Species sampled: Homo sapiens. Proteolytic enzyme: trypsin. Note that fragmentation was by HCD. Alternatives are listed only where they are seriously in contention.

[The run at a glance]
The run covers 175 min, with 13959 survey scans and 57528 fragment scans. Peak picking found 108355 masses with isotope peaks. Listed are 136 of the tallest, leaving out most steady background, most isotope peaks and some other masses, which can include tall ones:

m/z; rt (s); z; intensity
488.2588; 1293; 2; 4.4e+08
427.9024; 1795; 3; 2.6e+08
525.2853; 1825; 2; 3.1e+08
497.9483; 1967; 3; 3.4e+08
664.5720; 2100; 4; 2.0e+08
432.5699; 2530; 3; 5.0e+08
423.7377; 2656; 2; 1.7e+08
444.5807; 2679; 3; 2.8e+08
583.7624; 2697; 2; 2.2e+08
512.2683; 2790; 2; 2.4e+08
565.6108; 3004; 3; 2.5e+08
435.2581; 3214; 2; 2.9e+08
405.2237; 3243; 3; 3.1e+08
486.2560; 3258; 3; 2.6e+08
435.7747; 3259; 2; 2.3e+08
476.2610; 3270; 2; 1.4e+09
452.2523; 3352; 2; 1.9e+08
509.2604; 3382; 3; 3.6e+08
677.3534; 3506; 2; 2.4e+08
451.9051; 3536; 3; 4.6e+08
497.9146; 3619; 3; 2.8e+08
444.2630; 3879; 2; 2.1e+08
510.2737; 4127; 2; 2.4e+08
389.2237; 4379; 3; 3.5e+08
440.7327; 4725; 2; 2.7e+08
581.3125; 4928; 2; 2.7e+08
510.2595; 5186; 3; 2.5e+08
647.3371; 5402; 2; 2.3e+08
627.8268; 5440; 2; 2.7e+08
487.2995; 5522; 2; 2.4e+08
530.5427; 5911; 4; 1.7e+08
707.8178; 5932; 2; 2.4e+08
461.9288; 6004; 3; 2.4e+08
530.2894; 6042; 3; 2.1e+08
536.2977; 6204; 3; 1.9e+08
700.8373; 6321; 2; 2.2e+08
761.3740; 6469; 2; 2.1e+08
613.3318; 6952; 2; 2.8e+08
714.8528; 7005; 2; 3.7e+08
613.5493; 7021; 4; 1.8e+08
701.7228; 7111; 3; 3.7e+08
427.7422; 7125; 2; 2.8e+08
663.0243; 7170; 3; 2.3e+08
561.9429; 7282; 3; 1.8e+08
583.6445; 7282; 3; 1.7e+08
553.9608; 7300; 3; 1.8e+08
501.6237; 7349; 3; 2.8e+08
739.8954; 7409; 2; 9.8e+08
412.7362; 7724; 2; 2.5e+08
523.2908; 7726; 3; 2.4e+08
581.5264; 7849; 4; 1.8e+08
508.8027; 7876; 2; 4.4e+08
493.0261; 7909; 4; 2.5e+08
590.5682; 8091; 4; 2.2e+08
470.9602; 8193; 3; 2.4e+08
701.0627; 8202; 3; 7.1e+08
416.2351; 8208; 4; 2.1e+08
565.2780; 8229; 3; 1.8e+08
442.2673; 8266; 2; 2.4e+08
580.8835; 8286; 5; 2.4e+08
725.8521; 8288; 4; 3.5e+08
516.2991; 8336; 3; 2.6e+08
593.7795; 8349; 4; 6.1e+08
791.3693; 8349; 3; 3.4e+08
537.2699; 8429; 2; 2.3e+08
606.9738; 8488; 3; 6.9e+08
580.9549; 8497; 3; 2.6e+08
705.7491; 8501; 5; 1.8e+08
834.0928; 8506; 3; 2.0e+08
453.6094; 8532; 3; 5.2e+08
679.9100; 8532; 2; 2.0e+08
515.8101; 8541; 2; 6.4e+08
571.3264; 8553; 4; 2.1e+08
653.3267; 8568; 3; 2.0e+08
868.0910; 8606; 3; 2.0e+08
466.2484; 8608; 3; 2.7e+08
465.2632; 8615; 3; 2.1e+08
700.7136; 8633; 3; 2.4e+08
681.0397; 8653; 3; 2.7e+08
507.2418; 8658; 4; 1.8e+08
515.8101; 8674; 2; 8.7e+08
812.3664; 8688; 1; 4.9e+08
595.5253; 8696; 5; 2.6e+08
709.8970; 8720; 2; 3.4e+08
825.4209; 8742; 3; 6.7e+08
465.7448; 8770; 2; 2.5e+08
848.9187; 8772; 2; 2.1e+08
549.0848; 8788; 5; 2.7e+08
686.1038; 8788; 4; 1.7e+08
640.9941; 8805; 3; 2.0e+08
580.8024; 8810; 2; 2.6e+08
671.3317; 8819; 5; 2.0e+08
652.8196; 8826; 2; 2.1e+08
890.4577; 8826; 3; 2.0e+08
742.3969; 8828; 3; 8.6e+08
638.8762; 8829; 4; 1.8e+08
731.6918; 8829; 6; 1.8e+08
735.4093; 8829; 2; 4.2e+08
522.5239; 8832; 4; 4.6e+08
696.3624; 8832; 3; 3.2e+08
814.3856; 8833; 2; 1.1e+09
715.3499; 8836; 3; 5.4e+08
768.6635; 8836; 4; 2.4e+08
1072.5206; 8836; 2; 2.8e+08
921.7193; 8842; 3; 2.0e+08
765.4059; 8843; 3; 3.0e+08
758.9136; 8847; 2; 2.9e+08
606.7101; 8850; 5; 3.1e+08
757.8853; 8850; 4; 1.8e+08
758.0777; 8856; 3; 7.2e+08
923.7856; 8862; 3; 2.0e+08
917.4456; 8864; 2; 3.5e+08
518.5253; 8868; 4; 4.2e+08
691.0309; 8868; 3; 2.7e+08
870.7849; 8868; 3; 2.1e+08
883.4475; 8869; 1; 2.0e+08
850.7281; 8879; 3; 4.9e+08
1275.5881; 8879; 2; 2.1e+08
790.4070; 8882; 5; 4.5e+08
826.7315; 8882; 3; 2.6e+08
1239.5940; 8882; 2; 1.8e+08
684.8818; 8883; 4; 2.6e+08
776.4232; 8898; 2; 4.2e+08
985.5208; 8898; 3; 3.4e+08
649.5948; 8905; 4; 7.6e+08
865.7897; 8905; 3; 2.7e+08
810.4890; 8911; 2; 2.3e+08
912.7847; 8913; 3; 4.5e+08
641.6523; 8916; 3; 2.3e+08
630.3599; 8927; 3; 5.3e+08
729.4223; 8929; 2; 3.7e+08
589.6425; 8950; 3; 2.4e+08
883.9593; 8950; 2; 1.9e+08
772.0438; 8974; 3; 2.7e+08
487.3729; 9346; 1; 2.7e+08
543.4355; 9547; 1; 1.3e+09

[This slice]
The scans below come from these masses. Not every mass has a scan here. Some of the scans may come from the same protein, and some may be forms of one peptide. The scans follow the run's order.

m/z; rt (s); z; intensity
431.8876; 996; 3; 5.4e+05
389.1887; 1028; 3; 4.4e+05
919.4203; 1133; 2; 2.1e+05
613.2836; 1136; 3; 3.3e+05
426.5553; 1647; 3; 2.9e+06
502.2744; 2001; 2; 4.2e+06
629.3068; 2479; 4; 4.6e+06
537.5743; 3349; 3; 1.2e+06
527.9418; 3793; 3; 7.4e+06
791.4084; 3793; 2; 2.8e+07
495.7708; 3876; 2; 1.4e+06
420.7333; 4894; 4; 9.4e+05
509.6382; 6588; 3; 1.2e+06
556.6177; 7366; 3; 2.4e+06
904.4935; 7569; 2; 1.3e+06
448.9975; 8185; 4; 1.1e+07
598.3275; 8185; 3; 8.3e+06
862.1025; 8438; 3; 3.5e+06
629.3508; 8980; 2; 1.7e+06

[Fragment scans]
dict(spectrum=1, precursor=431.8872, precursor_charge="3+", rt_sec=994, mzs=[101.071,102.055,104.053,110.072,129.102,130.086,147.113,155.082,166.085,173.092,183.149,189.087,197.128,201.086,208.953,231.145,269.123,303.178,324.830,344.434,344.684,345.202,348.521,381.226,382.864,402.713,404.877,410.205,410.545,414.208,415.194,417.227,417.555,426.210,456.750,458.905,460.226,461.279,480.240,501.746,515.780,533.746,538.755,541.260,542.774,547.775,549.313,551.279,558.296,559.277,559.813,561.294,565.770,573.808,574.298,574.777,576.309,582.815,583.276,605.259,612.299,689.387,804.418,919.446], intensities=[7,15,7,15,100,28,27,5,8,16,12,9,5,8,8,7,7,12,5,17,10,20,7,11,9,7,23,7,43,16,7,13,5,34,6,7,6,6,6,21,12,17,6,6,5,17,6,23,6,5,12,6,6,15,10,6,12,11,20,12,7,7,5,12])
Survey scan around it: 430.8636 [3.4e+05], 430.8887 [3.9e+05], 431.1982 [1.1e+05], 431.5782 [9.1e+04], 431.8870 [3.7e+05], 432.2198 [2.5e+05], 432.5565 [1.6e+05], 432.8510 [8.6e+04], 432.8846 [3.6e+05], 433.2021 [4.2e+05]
Candidate sequences:
  KVM[+15.9949]DDLDRASK (confident)
Protein: Alanine--tRNA ligase, cytoplasmic (AARS1, P49588)
Explained peaks: 129.102 = y1-H2O, 426.210 = precursor-NH3³⁺, 130.086 = y1-NH3, 147.113 = y1, 551.279 = y10-CH4SO²⁺, 501.746 = y9-CH4SO²⁺, 345.202 = y6²⁺, 583.276 = y10²⁺, 533.746 = y9²⁺, 605.259 = b5, 919.446 = y8, 576.309 = y5, 402.713 = y7²⁺, 231.145 = y4²⁺, 689.387 = y6, 104.053 = imm. M, 460.226 = y8²⁺, 541.260 = b5-CH4SO, 558.296 = y5-H2O, 461.279 = y4, 804.418 = y7, 559.277 = y5-NH3

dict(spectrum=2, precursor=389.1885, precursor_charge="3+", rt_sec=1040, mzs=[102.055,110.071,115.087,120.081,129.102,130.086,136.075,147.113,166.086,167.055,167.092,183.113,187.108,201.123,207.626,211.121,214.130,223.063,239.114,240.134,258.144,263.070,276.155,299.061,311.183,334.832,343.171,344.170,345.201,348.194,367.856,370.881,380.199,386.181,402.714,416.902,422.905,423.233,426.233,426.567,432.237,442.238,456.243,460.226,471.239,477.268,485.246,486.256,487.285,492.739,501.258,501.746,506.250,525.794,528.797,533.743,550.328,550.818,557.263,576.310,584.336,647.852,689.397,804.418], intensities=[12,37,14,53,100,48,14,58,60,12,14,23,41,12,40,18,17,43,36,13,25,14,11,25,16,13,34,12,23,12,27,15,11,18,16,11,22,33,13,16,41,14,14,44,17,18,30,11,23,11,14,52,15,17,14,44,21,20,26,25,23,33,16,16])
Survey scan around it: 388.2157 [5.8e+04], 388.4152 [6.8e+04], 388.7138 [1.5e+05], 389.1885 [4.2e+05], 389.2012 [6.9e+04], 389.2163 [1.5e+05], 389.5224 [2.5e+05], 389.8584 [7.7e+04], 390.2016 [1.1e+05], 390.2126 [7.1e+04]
Compared with scan 1, this peptide measures about 128.10 Da lighter. Shared peaks include that scan's y1, y5, y6, y6²⁺, y7, y7²⁺, y8²⁺ and y9²⁺.
Candidate sequences:
  VM[+15.9949]DDLDRASK (confident)
Protein: Alanine--tRNA ligase, cytoplasmic (AARS1, P49588)
Explained peaks: 129.102 = y1-H2O, 147.113 = y1, 501.746 = y9-CH4SO²⁺, 130.086 = y1-NH3, 533.743 = y9²⁺, 460.226 = y8²⁺, 367.856 = precursor-CH4SO³⁺, 576.310 = y5, 183.113 = b2-CH4SO, 345.201 = y6²⁺, 804.418 = y7, 689.397 = y6, 402.714 = y7²⁺

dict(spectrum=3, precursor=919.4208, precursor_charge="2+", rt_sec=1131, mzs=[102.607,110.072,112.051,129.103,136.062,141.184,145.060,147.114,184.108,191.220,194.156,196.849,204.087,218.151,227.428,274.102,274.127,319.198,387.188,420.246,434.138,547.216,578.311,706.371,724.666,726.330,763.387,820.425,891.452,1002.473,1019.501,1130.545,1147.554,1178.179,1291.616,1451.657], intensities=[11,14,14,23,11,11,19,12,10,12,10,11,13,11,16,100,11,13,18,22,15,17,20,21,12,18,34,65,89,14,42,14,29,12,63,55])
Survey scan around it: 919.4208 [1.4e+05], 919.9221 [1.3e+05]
Candidate sequences:
  SGEIC[+57.0215]GSQQAGGGAGTTTAK (confident)
Protein: Regulating synaptic membrane exocytosis protein 3 (RIMS3, Q9UJD0)
Explained peaks: 274.102 = b3, 891.452 = y11, 820.425 = y10, 1291.616 = y15, 1451.657 = y16, 1019.501 = y12, 763.387 = y9, 1147.554 = y13, 129.103 = y1-H2O, 420.246 = y4, 706.371 = y8, 578.311 = y6, 145.060 = b2, 387.188 = b4, 726.330 = y16²⁺, 547.216 = b5, 1002.473 = y12-NH3, 1130.545 = y13-NH3, 319.198 = y3, 147.114 = y1, 218.151 = y2

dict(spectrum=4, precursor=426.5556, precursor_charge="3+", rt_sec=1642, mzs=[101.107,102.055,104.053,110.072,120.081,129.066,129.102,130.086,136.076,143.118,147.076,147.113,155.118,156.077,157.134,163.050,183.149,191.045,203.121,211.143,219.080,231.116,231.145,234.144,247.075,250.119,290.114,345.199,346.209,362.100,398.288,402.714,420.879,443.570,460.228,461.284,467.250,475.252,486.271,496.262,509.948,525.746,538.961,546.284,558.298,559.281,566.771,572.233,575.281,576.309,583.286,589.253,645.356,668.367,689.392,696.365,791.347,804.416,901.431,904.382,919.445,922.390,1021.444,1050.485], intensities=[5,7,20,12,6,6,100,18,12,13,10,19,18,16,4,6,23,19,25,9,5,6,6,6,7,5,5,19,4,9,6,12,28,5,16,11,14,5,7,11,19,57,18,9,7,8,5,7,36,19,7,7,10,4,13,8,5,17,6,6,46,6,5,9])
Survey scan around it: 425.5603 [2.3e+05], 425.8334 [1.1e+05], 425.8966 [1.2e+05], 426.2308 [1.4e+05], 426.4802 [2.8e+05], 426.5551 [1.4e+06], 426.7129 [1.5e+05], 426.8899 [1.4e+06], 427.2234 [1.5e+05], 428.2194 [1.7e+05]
Against scan 1, this peptide measures about 15.99 Da lighter. The peaks in common include that scan's y4²⁺, y5, y6, y6²⁺, y7, y7²⁺, y8 and y8²⁺. Shifted by that mass, divided by the ion's charge: that scan's y9²⁺ to 525.746, y10²⁺ to 575.281.
Candidate sequences:
  KVMDDLDRASK (confident)
Protein: Alanine--tRNA ligase, cytoplasmic (AARS1, P49588)
Explained peaks: 129.102 = y1-H2O, 525.746 = y9²⁺, 919.445 = y8, 575.281 = y10²⁺, 420.879 = precursor-NH3³⁺, 203.121 = internal-VM-CO, 104.053 = imm. M, 345.199 = y6²⁺, 576.309 = y5, 147.113 = y1, 130.086 = y1-NH3, 804.416 = y7, 460.228 = y8²⁺, 689.392 = y6, 402.714 = y7²⁺, 461.284 = y4, 1050.485 = y9, 211.143 = b2-NH3, 362.100 = internal-MDD, 559.281 = y5-NH3, 247.075 = internal-MD, 558.298 = y5-H2O, 572.233 = b5-NH3, 231.116 = internal-VM, 234.144 = y2, 231.145 = y4²⁺, 901.431 = y8-H2O, 219.080 = internal-MD-CO, 101.107 = a1, 566.771 = y10-NH3²⁺

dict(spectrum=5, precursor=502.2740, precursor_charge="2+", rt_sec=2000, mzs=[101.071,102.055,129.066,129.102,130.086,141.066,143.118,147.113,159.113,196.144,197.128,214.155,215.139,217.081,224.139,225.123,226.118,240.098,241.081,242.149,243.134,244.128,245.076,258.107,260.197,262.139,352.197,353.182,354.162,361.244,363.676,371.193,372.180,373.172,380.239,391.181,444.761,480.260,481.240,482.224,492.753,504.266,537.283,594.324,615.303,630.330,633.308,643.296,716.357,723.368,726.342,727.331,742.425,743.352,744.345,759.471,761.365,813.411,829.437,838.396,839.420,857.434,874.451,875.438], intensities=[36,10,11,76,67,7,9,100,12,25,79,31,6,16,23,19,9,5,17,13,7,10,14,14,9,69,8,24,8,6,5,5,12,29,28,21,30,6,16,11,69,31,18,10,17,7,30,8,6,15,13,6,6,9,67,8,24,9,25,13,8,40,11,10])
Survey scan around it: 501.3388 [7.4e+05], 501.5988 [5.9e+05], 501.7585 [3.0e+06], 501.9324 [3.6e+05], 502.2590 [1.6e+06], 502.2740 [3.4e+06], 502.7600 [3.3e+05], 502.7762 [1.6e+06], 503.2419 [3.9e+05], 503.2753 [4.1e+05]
Candidate sequences:
  DELRETLK (confident)
Protein: Alanine--tRNA ligase, cytoplasmic (AARS1, P49588)
Explained peaks: 147.113 = y1, 129.102 = y1-H2O, 130.086 = y1-NH3, 744.345 = b6, 857.434 = b7, 444.761 = y7²⁺, 380.239 = y6²⁺, 829.437 = a7, 217.081 = a2, 245.076 = b2, 726.342 = b6-H2O, 102.055 = imm. E, 260.197 = y2, 759.471 = y6, 839.420 = b7-H2O, 361.244 = y3, 727.331 = b6-NH3, 716.357 = a6, 363.676 = b6-H2O²⁺
Probable second peptide in the scan: QLQELEDK (2+, m/z 501.76): 242.149 = b2, 262.139 = y2, 391.181 = y3, 504.266 = y4, 633.308 = y5, 761.365 = y6, 874.451 = y7

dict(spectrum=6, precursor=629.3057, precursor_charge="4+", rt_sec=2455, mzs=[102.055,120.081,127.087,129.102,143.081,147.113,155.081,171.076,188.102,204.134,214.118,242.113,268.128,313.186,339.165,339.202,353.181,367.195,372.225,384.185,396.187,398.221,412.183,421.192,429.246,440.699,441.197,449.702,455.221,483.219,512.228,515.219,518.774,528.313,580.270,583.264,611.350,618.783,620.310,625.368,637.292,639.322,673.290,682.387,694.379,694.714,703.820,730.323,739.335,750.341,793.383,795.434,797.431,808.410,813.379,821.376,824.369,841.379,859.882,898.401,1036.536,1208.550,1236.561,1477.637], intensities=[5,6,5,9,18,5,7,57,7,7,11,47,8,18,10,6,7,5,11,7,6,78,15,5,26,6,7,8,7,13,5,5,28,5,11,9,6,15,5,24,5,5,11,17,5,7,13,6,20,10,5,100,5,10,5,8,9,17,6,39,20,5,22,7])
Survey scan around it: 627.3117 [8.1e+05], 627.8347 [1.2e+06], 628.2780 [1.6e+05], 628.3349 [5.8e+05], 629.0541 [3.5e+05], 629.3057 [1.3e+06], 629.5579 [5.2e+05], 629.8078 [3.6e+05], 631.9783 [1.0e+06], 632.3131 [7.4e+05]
Candidate sequences: no confident match

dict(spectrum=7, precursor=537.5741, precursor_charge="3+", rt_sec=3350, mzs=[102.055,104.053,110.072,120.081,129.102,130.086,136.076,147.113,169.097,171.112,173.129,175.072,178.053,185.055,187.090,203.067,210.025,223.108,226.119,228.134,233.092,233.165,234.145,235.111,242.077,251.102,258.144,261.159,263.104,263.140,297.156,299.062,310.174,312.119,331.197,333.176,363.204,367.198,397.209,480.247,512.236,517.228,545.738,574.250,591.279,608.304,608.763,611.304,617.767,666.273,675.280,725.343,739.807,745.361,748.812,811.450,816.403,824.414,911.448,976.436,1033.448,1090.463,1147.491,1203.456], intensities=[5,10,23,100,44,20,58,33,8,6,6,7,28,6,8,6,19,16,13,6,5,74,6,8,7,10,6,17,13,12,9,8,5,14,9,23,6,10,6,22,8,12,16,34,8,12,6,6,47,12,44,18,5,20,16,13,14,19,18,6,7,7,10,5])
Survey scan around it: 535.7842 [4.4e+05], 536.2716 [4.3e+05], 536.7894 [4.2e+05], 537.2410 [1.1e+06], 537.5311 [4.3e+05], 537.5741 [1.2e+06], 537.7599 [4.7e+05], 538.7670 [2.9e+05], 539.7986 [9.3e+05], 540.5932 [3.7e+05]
Candidate sequences:
  IFDSGGGC[+57.0215]AHQFGEK as its M+1 isotope (confident)
Protein: E3 ubiquitin-protein ligase NHLRC1 (NHLRC1, Q6VVB1)
Explained peaks: 120.081 = imm. F, 233.165 = a2, 617.767 = y12²⁺, 129.102 = y1-H2O, 675.280 = y13²⁺, 574.250 = y11²⁺, 147.113 = y1, 333.176 = y3, 110.072 = imm. H, 480.247 = y4, 130.086 = y1-NH3, 745.361 = y6, 261.159 = b2, 545.738 = y10²⁺, 748.812 = y14²⁺, 816.403 = y7, 263.104 = internal-FD, 608.304 = y5, 666.273 = y13-H2O²⁺, 517.228 = y9²⁺, 1147.491 = y11, 591.279 = y5-NH3, 175.072 = internal-DS-CO, 1090.463 = y10, 1033.448 = y9, 203.067 = internal-DS, 258.144 = y2-H2O, 185.055 = internal-DS-H2O, 976.436 = y8, 608.763 = y12-H2O²⁺, 739.807 = y14-H2O²⁺, 102.055 = imm. E

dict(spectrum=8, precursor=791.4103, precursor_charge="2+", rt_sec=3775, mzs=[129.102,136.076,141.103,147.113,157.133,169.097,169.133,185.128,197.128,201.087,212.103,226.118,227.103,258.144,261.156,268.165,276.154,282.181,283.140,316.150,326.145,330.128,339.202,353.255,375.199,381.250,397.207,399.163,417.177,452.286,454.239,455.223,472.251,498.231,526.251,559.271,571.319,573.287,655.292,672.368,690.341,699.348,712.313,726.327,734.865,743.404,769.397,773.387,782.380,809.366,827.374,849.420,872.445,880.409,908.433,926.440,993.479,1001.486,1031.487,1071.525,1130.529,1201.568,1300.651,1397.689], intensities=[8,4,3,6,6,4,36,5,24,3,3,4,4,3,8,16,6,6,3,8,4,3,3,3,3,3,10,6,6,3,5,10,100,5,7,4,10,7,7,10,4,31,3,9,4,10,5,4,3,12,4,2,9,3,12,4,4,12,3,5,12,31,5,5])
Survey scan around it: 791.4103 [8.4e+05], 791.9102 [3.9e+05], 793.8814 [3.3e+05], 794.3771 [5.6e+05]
Candidate sequences:
  IAPVAEEEATVPNNK (confident)
Protein: L-lactate dehydrogenase B chain (LDHB, P07195)
Explained peaks: 472.251 = y4, 169.133 = internal-PV-CO, 699.348 = y13²⁺, 1201.568 = y11, 197.128 = internal-PV, 268.165 = internal-APV, 1001.486 = y9, 1130.529 = y10, 397.207 = internal-PVAE, 455.223 = y4-NH3, 743.404 = y7, 571.319 = y5, 672.368 = y6, 872.445 = y8, 129.102 = y1-H2O, 261.156 = y2, 526.251 = internal-PVAEE, 655.292 = internal-PVAEEE, 282.181 = b3, 157.133 = a2, 147.113 = y1, 1397.689 = y13, 185.128 = b2, 454.239 = y4-H2O, 690.341 = y13-H2O²⁺, 169.097 = internal-AP, 326.145 = internal-PNN, 993.479 = b10-H2O, 734.865 = y14²⁺, 339.202 = internal-APVA, 353.255 = a4, 375.199 = y3, 212.103 = internal-PN, 381.250 = b4, 452.286 = b5, 141.103 = internal-AP-CO, 330.128 = internal-AEE, 201.087 = internal-AE

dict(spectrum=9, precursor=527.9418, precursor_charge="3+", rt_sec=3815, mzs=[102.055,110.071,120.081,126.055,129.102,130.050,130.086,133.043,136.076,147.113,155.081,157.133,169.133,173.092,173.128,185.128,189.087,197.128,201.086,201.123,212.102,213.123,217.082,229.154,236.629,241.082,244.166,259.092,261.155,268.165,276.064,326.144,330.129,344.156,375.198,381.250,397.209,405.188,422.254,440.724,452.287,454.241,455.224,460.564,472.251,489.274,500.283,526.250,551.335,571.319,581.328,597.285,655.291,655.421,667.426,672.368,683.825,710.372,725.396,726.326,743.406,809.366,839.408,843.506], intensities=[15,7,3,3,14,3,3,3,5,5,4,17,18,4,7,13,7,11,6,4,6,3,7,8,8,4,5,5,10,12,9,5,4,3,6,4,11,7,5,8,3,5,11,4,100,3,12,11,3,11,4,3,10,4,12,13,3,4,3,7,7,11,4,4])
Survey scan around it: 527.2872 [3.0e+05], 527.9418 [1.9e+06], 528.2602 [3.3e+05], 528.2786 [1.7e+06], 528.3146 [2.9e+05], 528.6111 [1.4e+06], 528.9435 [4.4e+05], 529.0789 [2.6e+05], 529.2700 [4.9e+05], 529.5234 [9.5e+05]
Same neutral mass as scan 8, at another charge. The peaks in common include scan 8's b5, y1, y2, y3, y4, y5, y6 and y7.
Candidate sequences:
  IAPVAEEEATVPNNK (confident)
Protein: L-lactate dehydrogenase B chain (LDHB, P07195)
Explained peaks: 472.251 = y4, 169.133 = internal-PV-CO, 157.133 = a2, 102.055 = imm. E, 129.102 = y1-H2O, 185.128 = b2, 672.368 = y6, 268.165 = internal-APV, 397.209 = internal-PVAE, 197.128 = internal-PV, 455.224 = y4-NH3, 571.319 = y5, 526.250 = internal-PVAEE, 655.291 = internal-PVAEEE, 261.155 = y2, 236.629 = y4²⁺, 173.128 = internal-TV-CO, 743.406 = y7, 212.102 = internal-PN, 375.198 = y3, 201.086 = internal-AE, 326.144 = internal-PNN, 147.113 = y1, 259.092 = internal-EE, 454.241 = y4-H2O, 201.123 = internal-TV, 581.328 = b6, 241.082 = internal-EE-H2O, 173.092 = internal-AT, 330.129 = internal-AEE, 839.408 = b8, 710.372 = b7, 381.250 = b4, 155.081 = internal-AT-H2O, 130.086 = y1-NH3, 452.287 = b5, 725.396 = y7-H2O

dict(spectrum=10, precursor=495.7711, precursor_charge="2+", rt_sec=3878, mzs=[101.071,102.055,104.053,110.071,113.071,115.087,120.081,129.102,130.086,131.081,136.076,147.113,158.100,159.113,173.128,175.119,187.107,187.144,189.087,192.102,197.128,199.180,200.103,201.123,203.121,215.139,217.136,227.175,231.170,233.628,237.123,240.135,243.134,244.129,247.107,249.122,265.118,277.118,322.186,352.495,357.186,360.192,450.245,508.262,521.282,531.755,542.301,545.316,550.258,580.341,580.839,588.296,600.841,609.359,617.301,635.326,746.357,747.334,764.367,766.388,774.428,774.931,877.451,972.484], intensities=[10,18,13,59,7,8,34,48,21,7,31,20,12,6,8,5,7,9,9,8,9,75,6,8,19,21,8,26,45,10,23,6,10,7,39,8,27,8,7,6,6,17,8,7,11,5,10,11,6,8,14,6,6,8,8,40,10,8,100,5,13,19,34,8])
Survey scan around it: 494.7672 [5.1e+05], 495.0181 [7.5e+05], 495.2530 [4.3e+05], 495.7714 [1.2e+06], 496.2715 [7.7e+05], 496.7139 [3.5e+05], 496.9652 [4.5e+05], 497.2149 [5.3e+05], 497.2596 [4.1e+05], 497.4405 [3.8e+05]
Candidate sequences:
  ILENAQRF (confident)
Protein: Signal transducer and activator of transcription 1-alpha/beta (STAT1, P42224)
Explained peaks: 764.367 = y6, 199.180 = a2, 635.326 = y5, 120.081 = imm. F, 877.451 = y7, 227.175 = b2, 102.055 = imm. E, 521.282 = y4, 101.071 = imm. Q, 746.357 = y6-H2O, 747.334 = y6-NH3, 450.245 = y3, 322.186 = y2

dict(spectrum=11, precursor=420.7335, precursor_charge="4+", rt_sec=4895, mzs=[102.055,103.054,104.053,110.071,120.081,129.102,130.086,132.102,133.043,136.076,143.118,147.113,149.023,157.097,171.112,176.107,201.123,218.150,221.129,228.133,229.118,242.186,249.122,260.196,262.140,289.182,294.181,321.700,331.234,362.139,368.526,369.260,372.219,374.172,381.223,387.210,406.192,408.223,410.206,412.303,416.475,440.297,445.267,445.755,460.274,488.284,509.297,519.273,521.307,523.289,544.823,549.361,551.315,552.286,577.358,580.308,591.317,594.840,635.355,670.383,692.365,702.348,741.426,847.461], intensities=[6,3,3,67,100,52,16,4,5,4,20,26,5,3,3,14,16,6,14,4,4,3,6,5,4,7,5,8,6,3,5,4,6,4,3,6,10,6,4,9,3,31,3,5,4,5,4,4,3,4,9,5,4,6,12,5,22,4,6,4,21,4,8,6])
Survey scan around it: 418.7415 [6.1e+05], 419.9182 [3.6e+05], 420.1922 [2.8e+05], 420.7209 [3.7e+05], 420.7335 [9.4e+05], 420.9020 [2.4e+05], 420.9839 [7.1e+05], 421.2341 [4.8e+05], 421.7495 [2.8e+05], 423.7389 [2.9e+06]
Candidate sequences:
  RVIAHPSFHNINFK (confident)
Protein: Transcription elongation factor SPT6 (SUPT6H, Q7KZ85)
Explained peaks: 120.081 = b2-NH3²⁺, 110.071 = imm. H, 129.102 = y1-H2O, 440.297 = b4, 147.113 = y1, 130.086 = y1-NH3, 577.358 = b5, 412.303 = a4, 289.182 = b5²⁺, 372.219 = b7-H2O²⁺, 552.286 = y9²⁺, 387.210 = b10³⁺, 408.223 = y3, 635.355 = y5, 445.755 = b8-H2O²⁺, 580.308 = b10²⁺, 294.181 = y2, 549.361 = a5, 368.526 = y9³⁺, 523.289 = b9²⁺, 369.260 = b3, 228.133 = internal-NI, 521.307 = y4, 416.475 = precursor-NH3⁴⁺, 381.223 = b7²⁺

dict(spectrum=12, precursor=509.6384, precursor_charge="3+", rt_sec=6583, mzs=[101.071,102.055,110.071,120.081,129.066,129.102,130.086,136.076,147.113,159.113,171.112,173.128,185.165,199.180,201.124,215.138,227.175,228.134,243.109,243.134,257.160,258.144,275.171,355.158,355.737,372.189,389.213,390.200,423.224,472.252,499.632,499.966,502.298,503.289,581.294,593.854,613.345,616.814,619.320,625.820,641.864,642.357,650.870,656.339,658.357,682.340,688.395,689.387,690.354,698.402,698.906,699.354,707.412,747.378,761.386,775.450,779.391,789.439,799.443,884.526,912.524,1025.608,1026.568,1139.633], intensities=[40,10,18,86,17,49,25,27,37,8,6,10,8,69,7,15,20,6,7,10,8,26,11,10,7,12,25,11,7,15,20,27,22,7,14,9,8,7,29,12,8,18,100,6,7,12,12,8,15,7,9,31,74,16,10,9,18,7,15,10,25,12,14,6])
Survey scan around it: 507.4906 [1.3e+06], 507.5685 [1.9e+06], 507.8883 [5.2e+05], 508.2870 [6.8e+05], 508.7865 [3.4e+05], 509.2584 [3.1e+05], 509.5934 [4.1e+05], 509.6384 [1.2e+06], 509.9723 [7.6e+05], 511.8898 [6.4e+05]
Candidate sequences:
  ILNARGLTSVINQK (confident)
Protein: L-lactate dehydrogenase B chain (LDHB, P07195)
Explained peaks: 650.870 = y12²⁺, 707.412 = y13²⁺, 199.180 = a2, 129.102 = y1-H2O, 101.071 = imm. Q, 147.113 = y1, 258.144 = y2-NH3, 130.086 = y1-NH3, 389.213 = y3, 502.298 = y4, 227.175 = b2, 642.357 = y12-NH3²⁺, 215.138 = internal-LT, 372.189 = y3-NH3, 688.395 = y6, 1025.608 = b10, 275.171 = y2, 884.526 = y8-H2O, 698.906 = y13-H2O²⁺ isotope, 593.854 = y11²⁺, 257.160 = y2-H2O, 641.864 = y12-H2O²⁺, 789.439 = y7, 243.109 = internal-NQ, 698.402 = y13-H2O²⁺, 228.134 = internal-LN, 171.112 = internal-GL

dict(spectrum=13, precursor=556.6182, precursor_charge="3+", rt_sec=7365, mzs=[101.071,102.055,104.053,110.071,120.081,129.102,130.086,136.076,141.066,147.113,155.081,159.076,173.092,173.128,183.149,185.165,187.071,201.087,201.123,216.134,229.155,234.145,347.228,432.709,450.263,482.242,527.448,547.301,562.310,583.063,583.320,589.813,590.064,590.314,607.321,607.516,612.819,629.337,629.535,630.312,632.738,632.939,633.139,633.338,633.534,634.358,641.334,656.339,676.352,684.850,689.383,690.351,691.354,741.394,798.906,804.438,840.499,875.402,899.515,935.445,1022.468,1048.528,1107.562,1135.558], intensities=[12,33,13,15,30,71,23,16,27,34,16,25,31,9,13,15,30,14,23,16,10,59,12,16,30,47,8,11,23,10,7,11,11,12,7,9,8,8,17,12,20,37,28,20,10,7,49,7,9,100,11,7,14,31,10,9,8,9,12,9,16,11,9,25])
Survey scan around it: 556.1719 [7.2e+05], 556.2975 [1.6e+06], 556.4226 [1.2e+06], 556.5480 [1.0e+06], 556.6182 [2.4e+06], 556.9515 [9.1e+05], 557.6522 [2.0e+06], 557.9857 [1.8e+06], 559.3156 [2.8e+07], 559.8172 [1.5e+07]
Candidate sequences:
  ADLSGMSGARDIFISK (confident)
Protein: Leukocyte elastase inhibitor (SERPINB1, P30740)
Explained peaks: 684.850 = y13²⁺, 129.102 = y1-H2O, 234.145 = y2, 641.334 = y12²⁺, 147.113 = y1, 741.394 = y14²⁺, 187.071 = b2, 120.081 = imm. F, 159.076 = a2, 130.086 = y1-NH3, 216.134 = y2-H2O, 104.053 = imm. M, 347.228 = y3, 547.301 = y10²⁺, 798.906 = y15²⁺, 612.819 = y11²⁺

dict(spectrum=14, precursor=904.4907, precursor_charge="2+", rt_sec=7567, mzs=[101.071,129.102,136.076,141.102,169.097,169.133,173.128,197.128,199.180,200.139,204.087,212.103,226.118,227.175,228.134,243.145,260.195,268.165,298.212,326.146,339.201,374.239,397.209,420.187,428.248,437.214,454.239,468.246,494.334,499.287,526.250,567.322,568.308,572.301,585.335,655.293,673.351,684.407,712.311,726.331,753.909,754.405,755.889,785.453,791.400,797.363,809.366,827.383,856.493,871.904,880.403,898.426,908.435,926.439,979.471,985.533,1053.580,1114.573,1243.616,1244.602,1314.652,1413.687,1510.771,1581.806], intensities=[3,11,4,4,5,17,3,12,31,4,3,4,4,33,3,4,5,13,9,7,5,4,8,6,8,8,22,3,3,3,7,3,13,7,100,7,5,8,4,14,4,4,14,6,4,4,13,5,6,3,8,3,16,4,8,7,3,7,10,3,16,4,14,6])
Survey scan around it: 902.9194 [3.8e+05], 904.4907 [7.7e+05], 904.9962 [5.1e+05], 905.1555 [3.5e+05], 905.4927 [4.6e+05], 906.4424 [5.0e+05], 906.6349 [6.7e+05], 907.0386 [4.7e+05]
Candidate sequences:
  LIAPVAEEEATVPNNKI (confident)
Protein: L-lactate dehydrogenase B chain (LDHB, P07195)
Explained peaks: 585.335 = y5, 227.175 = b2, 199.180 = a2, 454.239 = internal-PNNK, 169.133 = internal-PV-CO, 1314.652 = y12, 1510.771 = y14, 755.889 = y14²⁺, 268.165 = internal-APV, 568.308 = y5-NH3, 197.128 = internal-PV, 1243.616 = y11, 298.212 = b3, 684.407 = y6, 397.209 = internal-PVAE, 526.250 = internal-PVAEE, 326.146 = internal-PNN, 655.293 = internal-PVAEEE, 1114.573 = y10, 985.533 = y9, 1581.806 = y15, 785.453 = y7, 856.493 = y8, 260.195 = y2, 169.097 = internal-AP, 339.201 = internal-APVA, 374.239 = y3, 243.145 = internal-NK, 212.103 = internal-PN, 791.400 = y15²⁺, 141.102 = internal-AP-CO, 494.334 = b5

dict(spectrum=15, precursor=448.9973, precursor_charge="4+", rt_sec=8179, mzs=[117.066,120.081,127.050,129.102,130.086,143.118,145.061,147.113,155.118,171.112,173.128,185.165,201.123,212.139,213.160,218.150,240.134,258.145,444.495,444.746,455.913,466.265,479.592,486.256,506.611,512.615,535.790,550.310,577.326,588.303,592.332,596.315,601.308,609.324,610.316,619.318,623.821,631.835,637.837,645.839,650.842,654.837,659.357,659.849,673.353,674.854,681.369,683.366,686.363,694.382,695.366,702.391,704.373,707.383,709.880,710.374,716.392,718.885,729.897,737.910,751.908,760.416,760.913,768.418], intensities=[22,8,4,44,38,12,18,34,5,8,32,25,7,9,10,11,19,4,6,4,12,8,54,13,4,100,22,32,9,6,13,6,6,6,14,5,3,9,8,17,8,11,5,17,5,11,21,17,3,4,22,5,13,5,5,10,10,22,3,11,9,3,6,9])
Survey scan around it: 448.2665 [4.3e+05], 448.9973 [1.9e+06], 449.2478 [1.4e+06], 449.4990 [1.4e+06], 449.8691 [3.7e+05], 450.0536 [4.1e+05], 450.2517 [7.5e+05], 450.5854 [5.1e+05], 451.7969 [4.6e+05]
Candidate sequences:
  GSLVAPDRLRFDFTAK (confident)
Protein: Alanine--tRNA ligase, cytoplasmic (AARS1, P49588)
Explained peaks: 512.615 = y13³⁺, 479.592 = y12³⁺, 129.102 = y1-H2O, 130.086 = y1-NH3, 147.113 = y1, 550.310 = y14³⁺, 185.165 = internal-LV-CO, 117.066 = a2, 718.885 = y12²⁺, 240.134 = b3-H2O, 145.061 = b2, 683.366 = y11²⁺, 143.118 = internal-VA-CO, 455.913 = y11³⁺, 674.854 = y11-NH3²⁺, 218.150 = y2, 213.160 = internal-LV, 710.374 = y12-NH3²⁺, 577.326 = y9²⁺, 768.418 = y13²⁺, 171.112 = internal-VA, 466.265 = y4, 120.081 = imm. F, 201.123 = y2-NH3, 444.495 = precursor-H2O⁴⁺, 709.880 = y12-H2O²⁺, 258.145 = b3, 127.050 = b2-H2O, 444.746 = precursor-NH3⁴⁺

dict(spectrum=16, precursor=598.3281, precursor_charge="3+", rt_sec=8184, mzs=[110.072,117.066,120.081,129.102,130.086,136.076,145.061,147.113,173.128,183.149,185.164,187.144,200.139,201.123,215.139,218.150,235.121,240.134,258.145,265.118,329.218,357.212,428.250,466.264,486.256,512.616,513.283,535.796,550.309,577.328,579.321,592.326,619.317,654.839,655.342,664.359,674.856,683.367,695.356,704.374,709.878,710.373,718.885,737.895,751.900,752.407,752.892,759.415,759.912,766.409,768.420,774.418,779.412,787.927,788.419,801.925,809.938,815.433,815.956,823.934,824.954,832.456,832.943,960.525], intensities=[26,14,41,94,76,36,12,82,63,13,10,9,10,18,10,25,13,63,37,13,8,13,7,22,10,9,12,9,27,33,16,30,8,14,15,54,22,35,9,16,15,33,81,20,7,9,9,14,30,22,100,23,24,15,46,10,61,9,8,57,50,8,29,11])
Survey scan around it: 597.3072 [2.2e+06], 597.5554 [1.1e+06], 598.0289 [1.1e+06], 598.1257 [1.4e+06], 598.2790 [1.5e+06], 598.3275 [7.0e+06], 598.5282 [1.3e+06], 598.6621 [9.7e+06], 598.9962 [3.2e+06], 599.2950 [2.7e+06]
The same neutral mass as scan 15, in a different charge state and at about the same time. Recurring here: scan 15's y2, y4, y9²⁺, y11²⁺, y12²⁺, y13²⁺, y13³⁺ and y14³⁺.
Candidate sequences:
  GSLVAPDRLRFDFTAK (confident)
Protein: Alanine--tRNA ligase, cytoplasmic (AARS1, P49588)
Explained peaks: 768.420 = y13²⁺, 129.102 = y1-H2O, 147.113 = y1, 718.885 = y12²⁺, 130.086 = y1-NH3, 240.134 = b3-H2O, 823.934 = b15²⁺, 664.359 = b12²⁺, 824.954 = y14²⁺, 788.419 = b14²⁺, 120.081 = imm. F, 258.145 = b3, 683.367 = y11²⁺, 710.373 = y12-NH3²⁺, 577.328 = y9²⁺, 759.912 = y13-NH3²⁺, 592.326 = precursor-H2O³⁺, 550.309 = y14³⁺, 218.150 = y2, 779.412 = b8-NH3, 674.856 = y11-NH3²⁺, 466.264 = y4, 737.895 = b13²⁺, 201.123 = y2-NH3, 579.321 = y15³⁺, 709.878 = y12-H2O²⁺, 759.415 = y13-H2O²⁺, 117.066 = a2, 357.212 = b4, 145.061 = b2, 200.139 = y2-H2O, 512.616 = y13³⁺, 329.218 = a4, 815.956 = y14-H2O²⁺, 428.250 = b5

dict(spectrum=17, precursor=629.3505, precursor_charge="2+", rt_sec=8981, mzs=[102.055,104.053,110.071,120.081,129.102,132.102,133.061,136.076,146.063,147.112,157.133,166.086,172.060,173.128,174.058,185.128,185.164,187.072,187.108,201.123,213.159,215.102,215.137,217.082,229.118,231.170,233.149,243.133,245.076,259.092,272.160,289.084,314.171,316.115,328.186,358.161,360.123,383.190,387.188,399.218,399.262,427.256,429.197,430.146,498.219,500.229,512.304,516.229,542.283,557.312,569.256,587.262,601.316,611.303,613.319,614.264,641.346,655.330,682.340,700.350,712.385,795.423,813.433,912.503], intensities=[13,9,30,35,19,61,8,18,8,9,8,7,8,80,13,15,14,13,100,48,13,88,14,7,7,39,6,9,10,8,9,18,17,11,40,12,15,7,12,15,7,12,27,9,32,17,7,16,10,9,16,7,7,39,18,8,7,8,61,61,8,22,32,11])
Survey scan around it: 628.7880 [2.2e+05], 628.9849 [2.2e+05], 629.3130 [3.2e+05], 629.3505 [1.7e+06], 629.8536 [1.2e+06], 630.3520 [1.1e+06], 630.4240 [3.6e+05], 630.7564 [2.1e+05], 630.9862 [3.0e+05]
Candidate sequences:
  SLADELALVDVL (confident)
Protein: L-lactate dehydrogenase B chain (LDHB, P07195)
Explained peaks: 187.108 = internal-VD-CO, 215.102 = internal-VD, 173.128 = a2, 132.102 = y1, 682.340 = b7-H2O, 700.350 = b7, 201.123 = b2, 328.186 = y3-H2O, 611.303 = b6-H2O, 231.170 = y2, 813.433 = b8, 498.219 = b5-H2O, 429.197 = internal-LADE, 795.423 = b8-H2O, 314.171 = internal-ELA, 516.229 = b5, 185.128 = internal-LA, 215.137 = internal-EL-CO, 187.072 = internal-AD, 102.055 = imm. E, 213.159 = y2-H2O, 387.188 = b4, 358.161 = internal-DEL, 427.256 = y4-H2O, 316.115 = internal-ADE, 912.503 = b9, 245.076 = internal-DE, 243.133 = internal-EL, 272.160 = b3, 157.133 = internal-LA-CO, 217.082 = internal-DE-CO

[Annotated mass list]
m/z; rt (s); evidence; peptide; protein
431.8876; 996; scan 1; KVM[+15.9949]DDLDRASK; AARS1
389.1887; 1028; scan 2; VM[+15.9949]DDLDRASK; AARS1
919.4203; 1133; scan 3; SGEIC[+57.0215]GSQQAGGGAGTTTAK; RIMS3
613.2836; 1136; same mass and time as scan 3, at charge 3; SGEIC[+57.0215]GSQQAGGGAGTTTAK; RIMS3
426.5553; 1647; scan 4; KVMDDLDRASK; AARS1
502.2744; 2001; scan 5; DELRETLK; AARS1
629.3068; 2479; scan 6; unassigned; -
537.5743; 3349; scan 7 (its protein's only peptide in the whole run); IFDSGGGC[+57.0215]AHQFGEK as its M+1 isotope; NHLRC1 (rests on one peptide)
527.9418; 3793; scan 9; IAPVAEEEATVPNNK; LDHB
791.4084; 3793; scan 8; IAPVAEEEATVPNNK; LDHB
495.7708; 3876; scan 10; ILENAQRF; STAT1
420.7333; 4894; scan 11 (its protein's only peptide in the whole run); RVIAHPSFHNINFK; SUPT6H (rests on one peptide)
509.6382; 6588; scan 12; ILNARGLTSVINQK; LDHB
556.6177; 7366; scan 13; ADLSGMSGARDIFISK; SERPINB1
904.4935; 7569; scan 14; LIAPVAEEEATVPNNKI; LDHB
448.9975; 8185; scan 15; GSLVAPDRLRFDFTAK; AARS1
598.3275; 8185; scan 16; GSLVAPDRLRFDFTAK; AARS1
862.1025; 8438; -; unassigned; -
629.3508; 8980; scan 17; SLADELALVDVL; LDHB

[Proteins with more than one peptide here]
- Scans 1, 2, 4, 5, 15 and 16: 4 peptides of Alanine--tRNA ligase, cytoplasmic (AARS1, P49588). These scans cover residues 626-641, 813-820 and 824-834 of its 968 residues.
- Scans 8, 9, 12, 14 and 17: 4 peptides of L-lactate dehydrogenase B chain (LDHB, P07195). These scans cover residues 8-24, 44-55 and 295-308 of its 334 residues.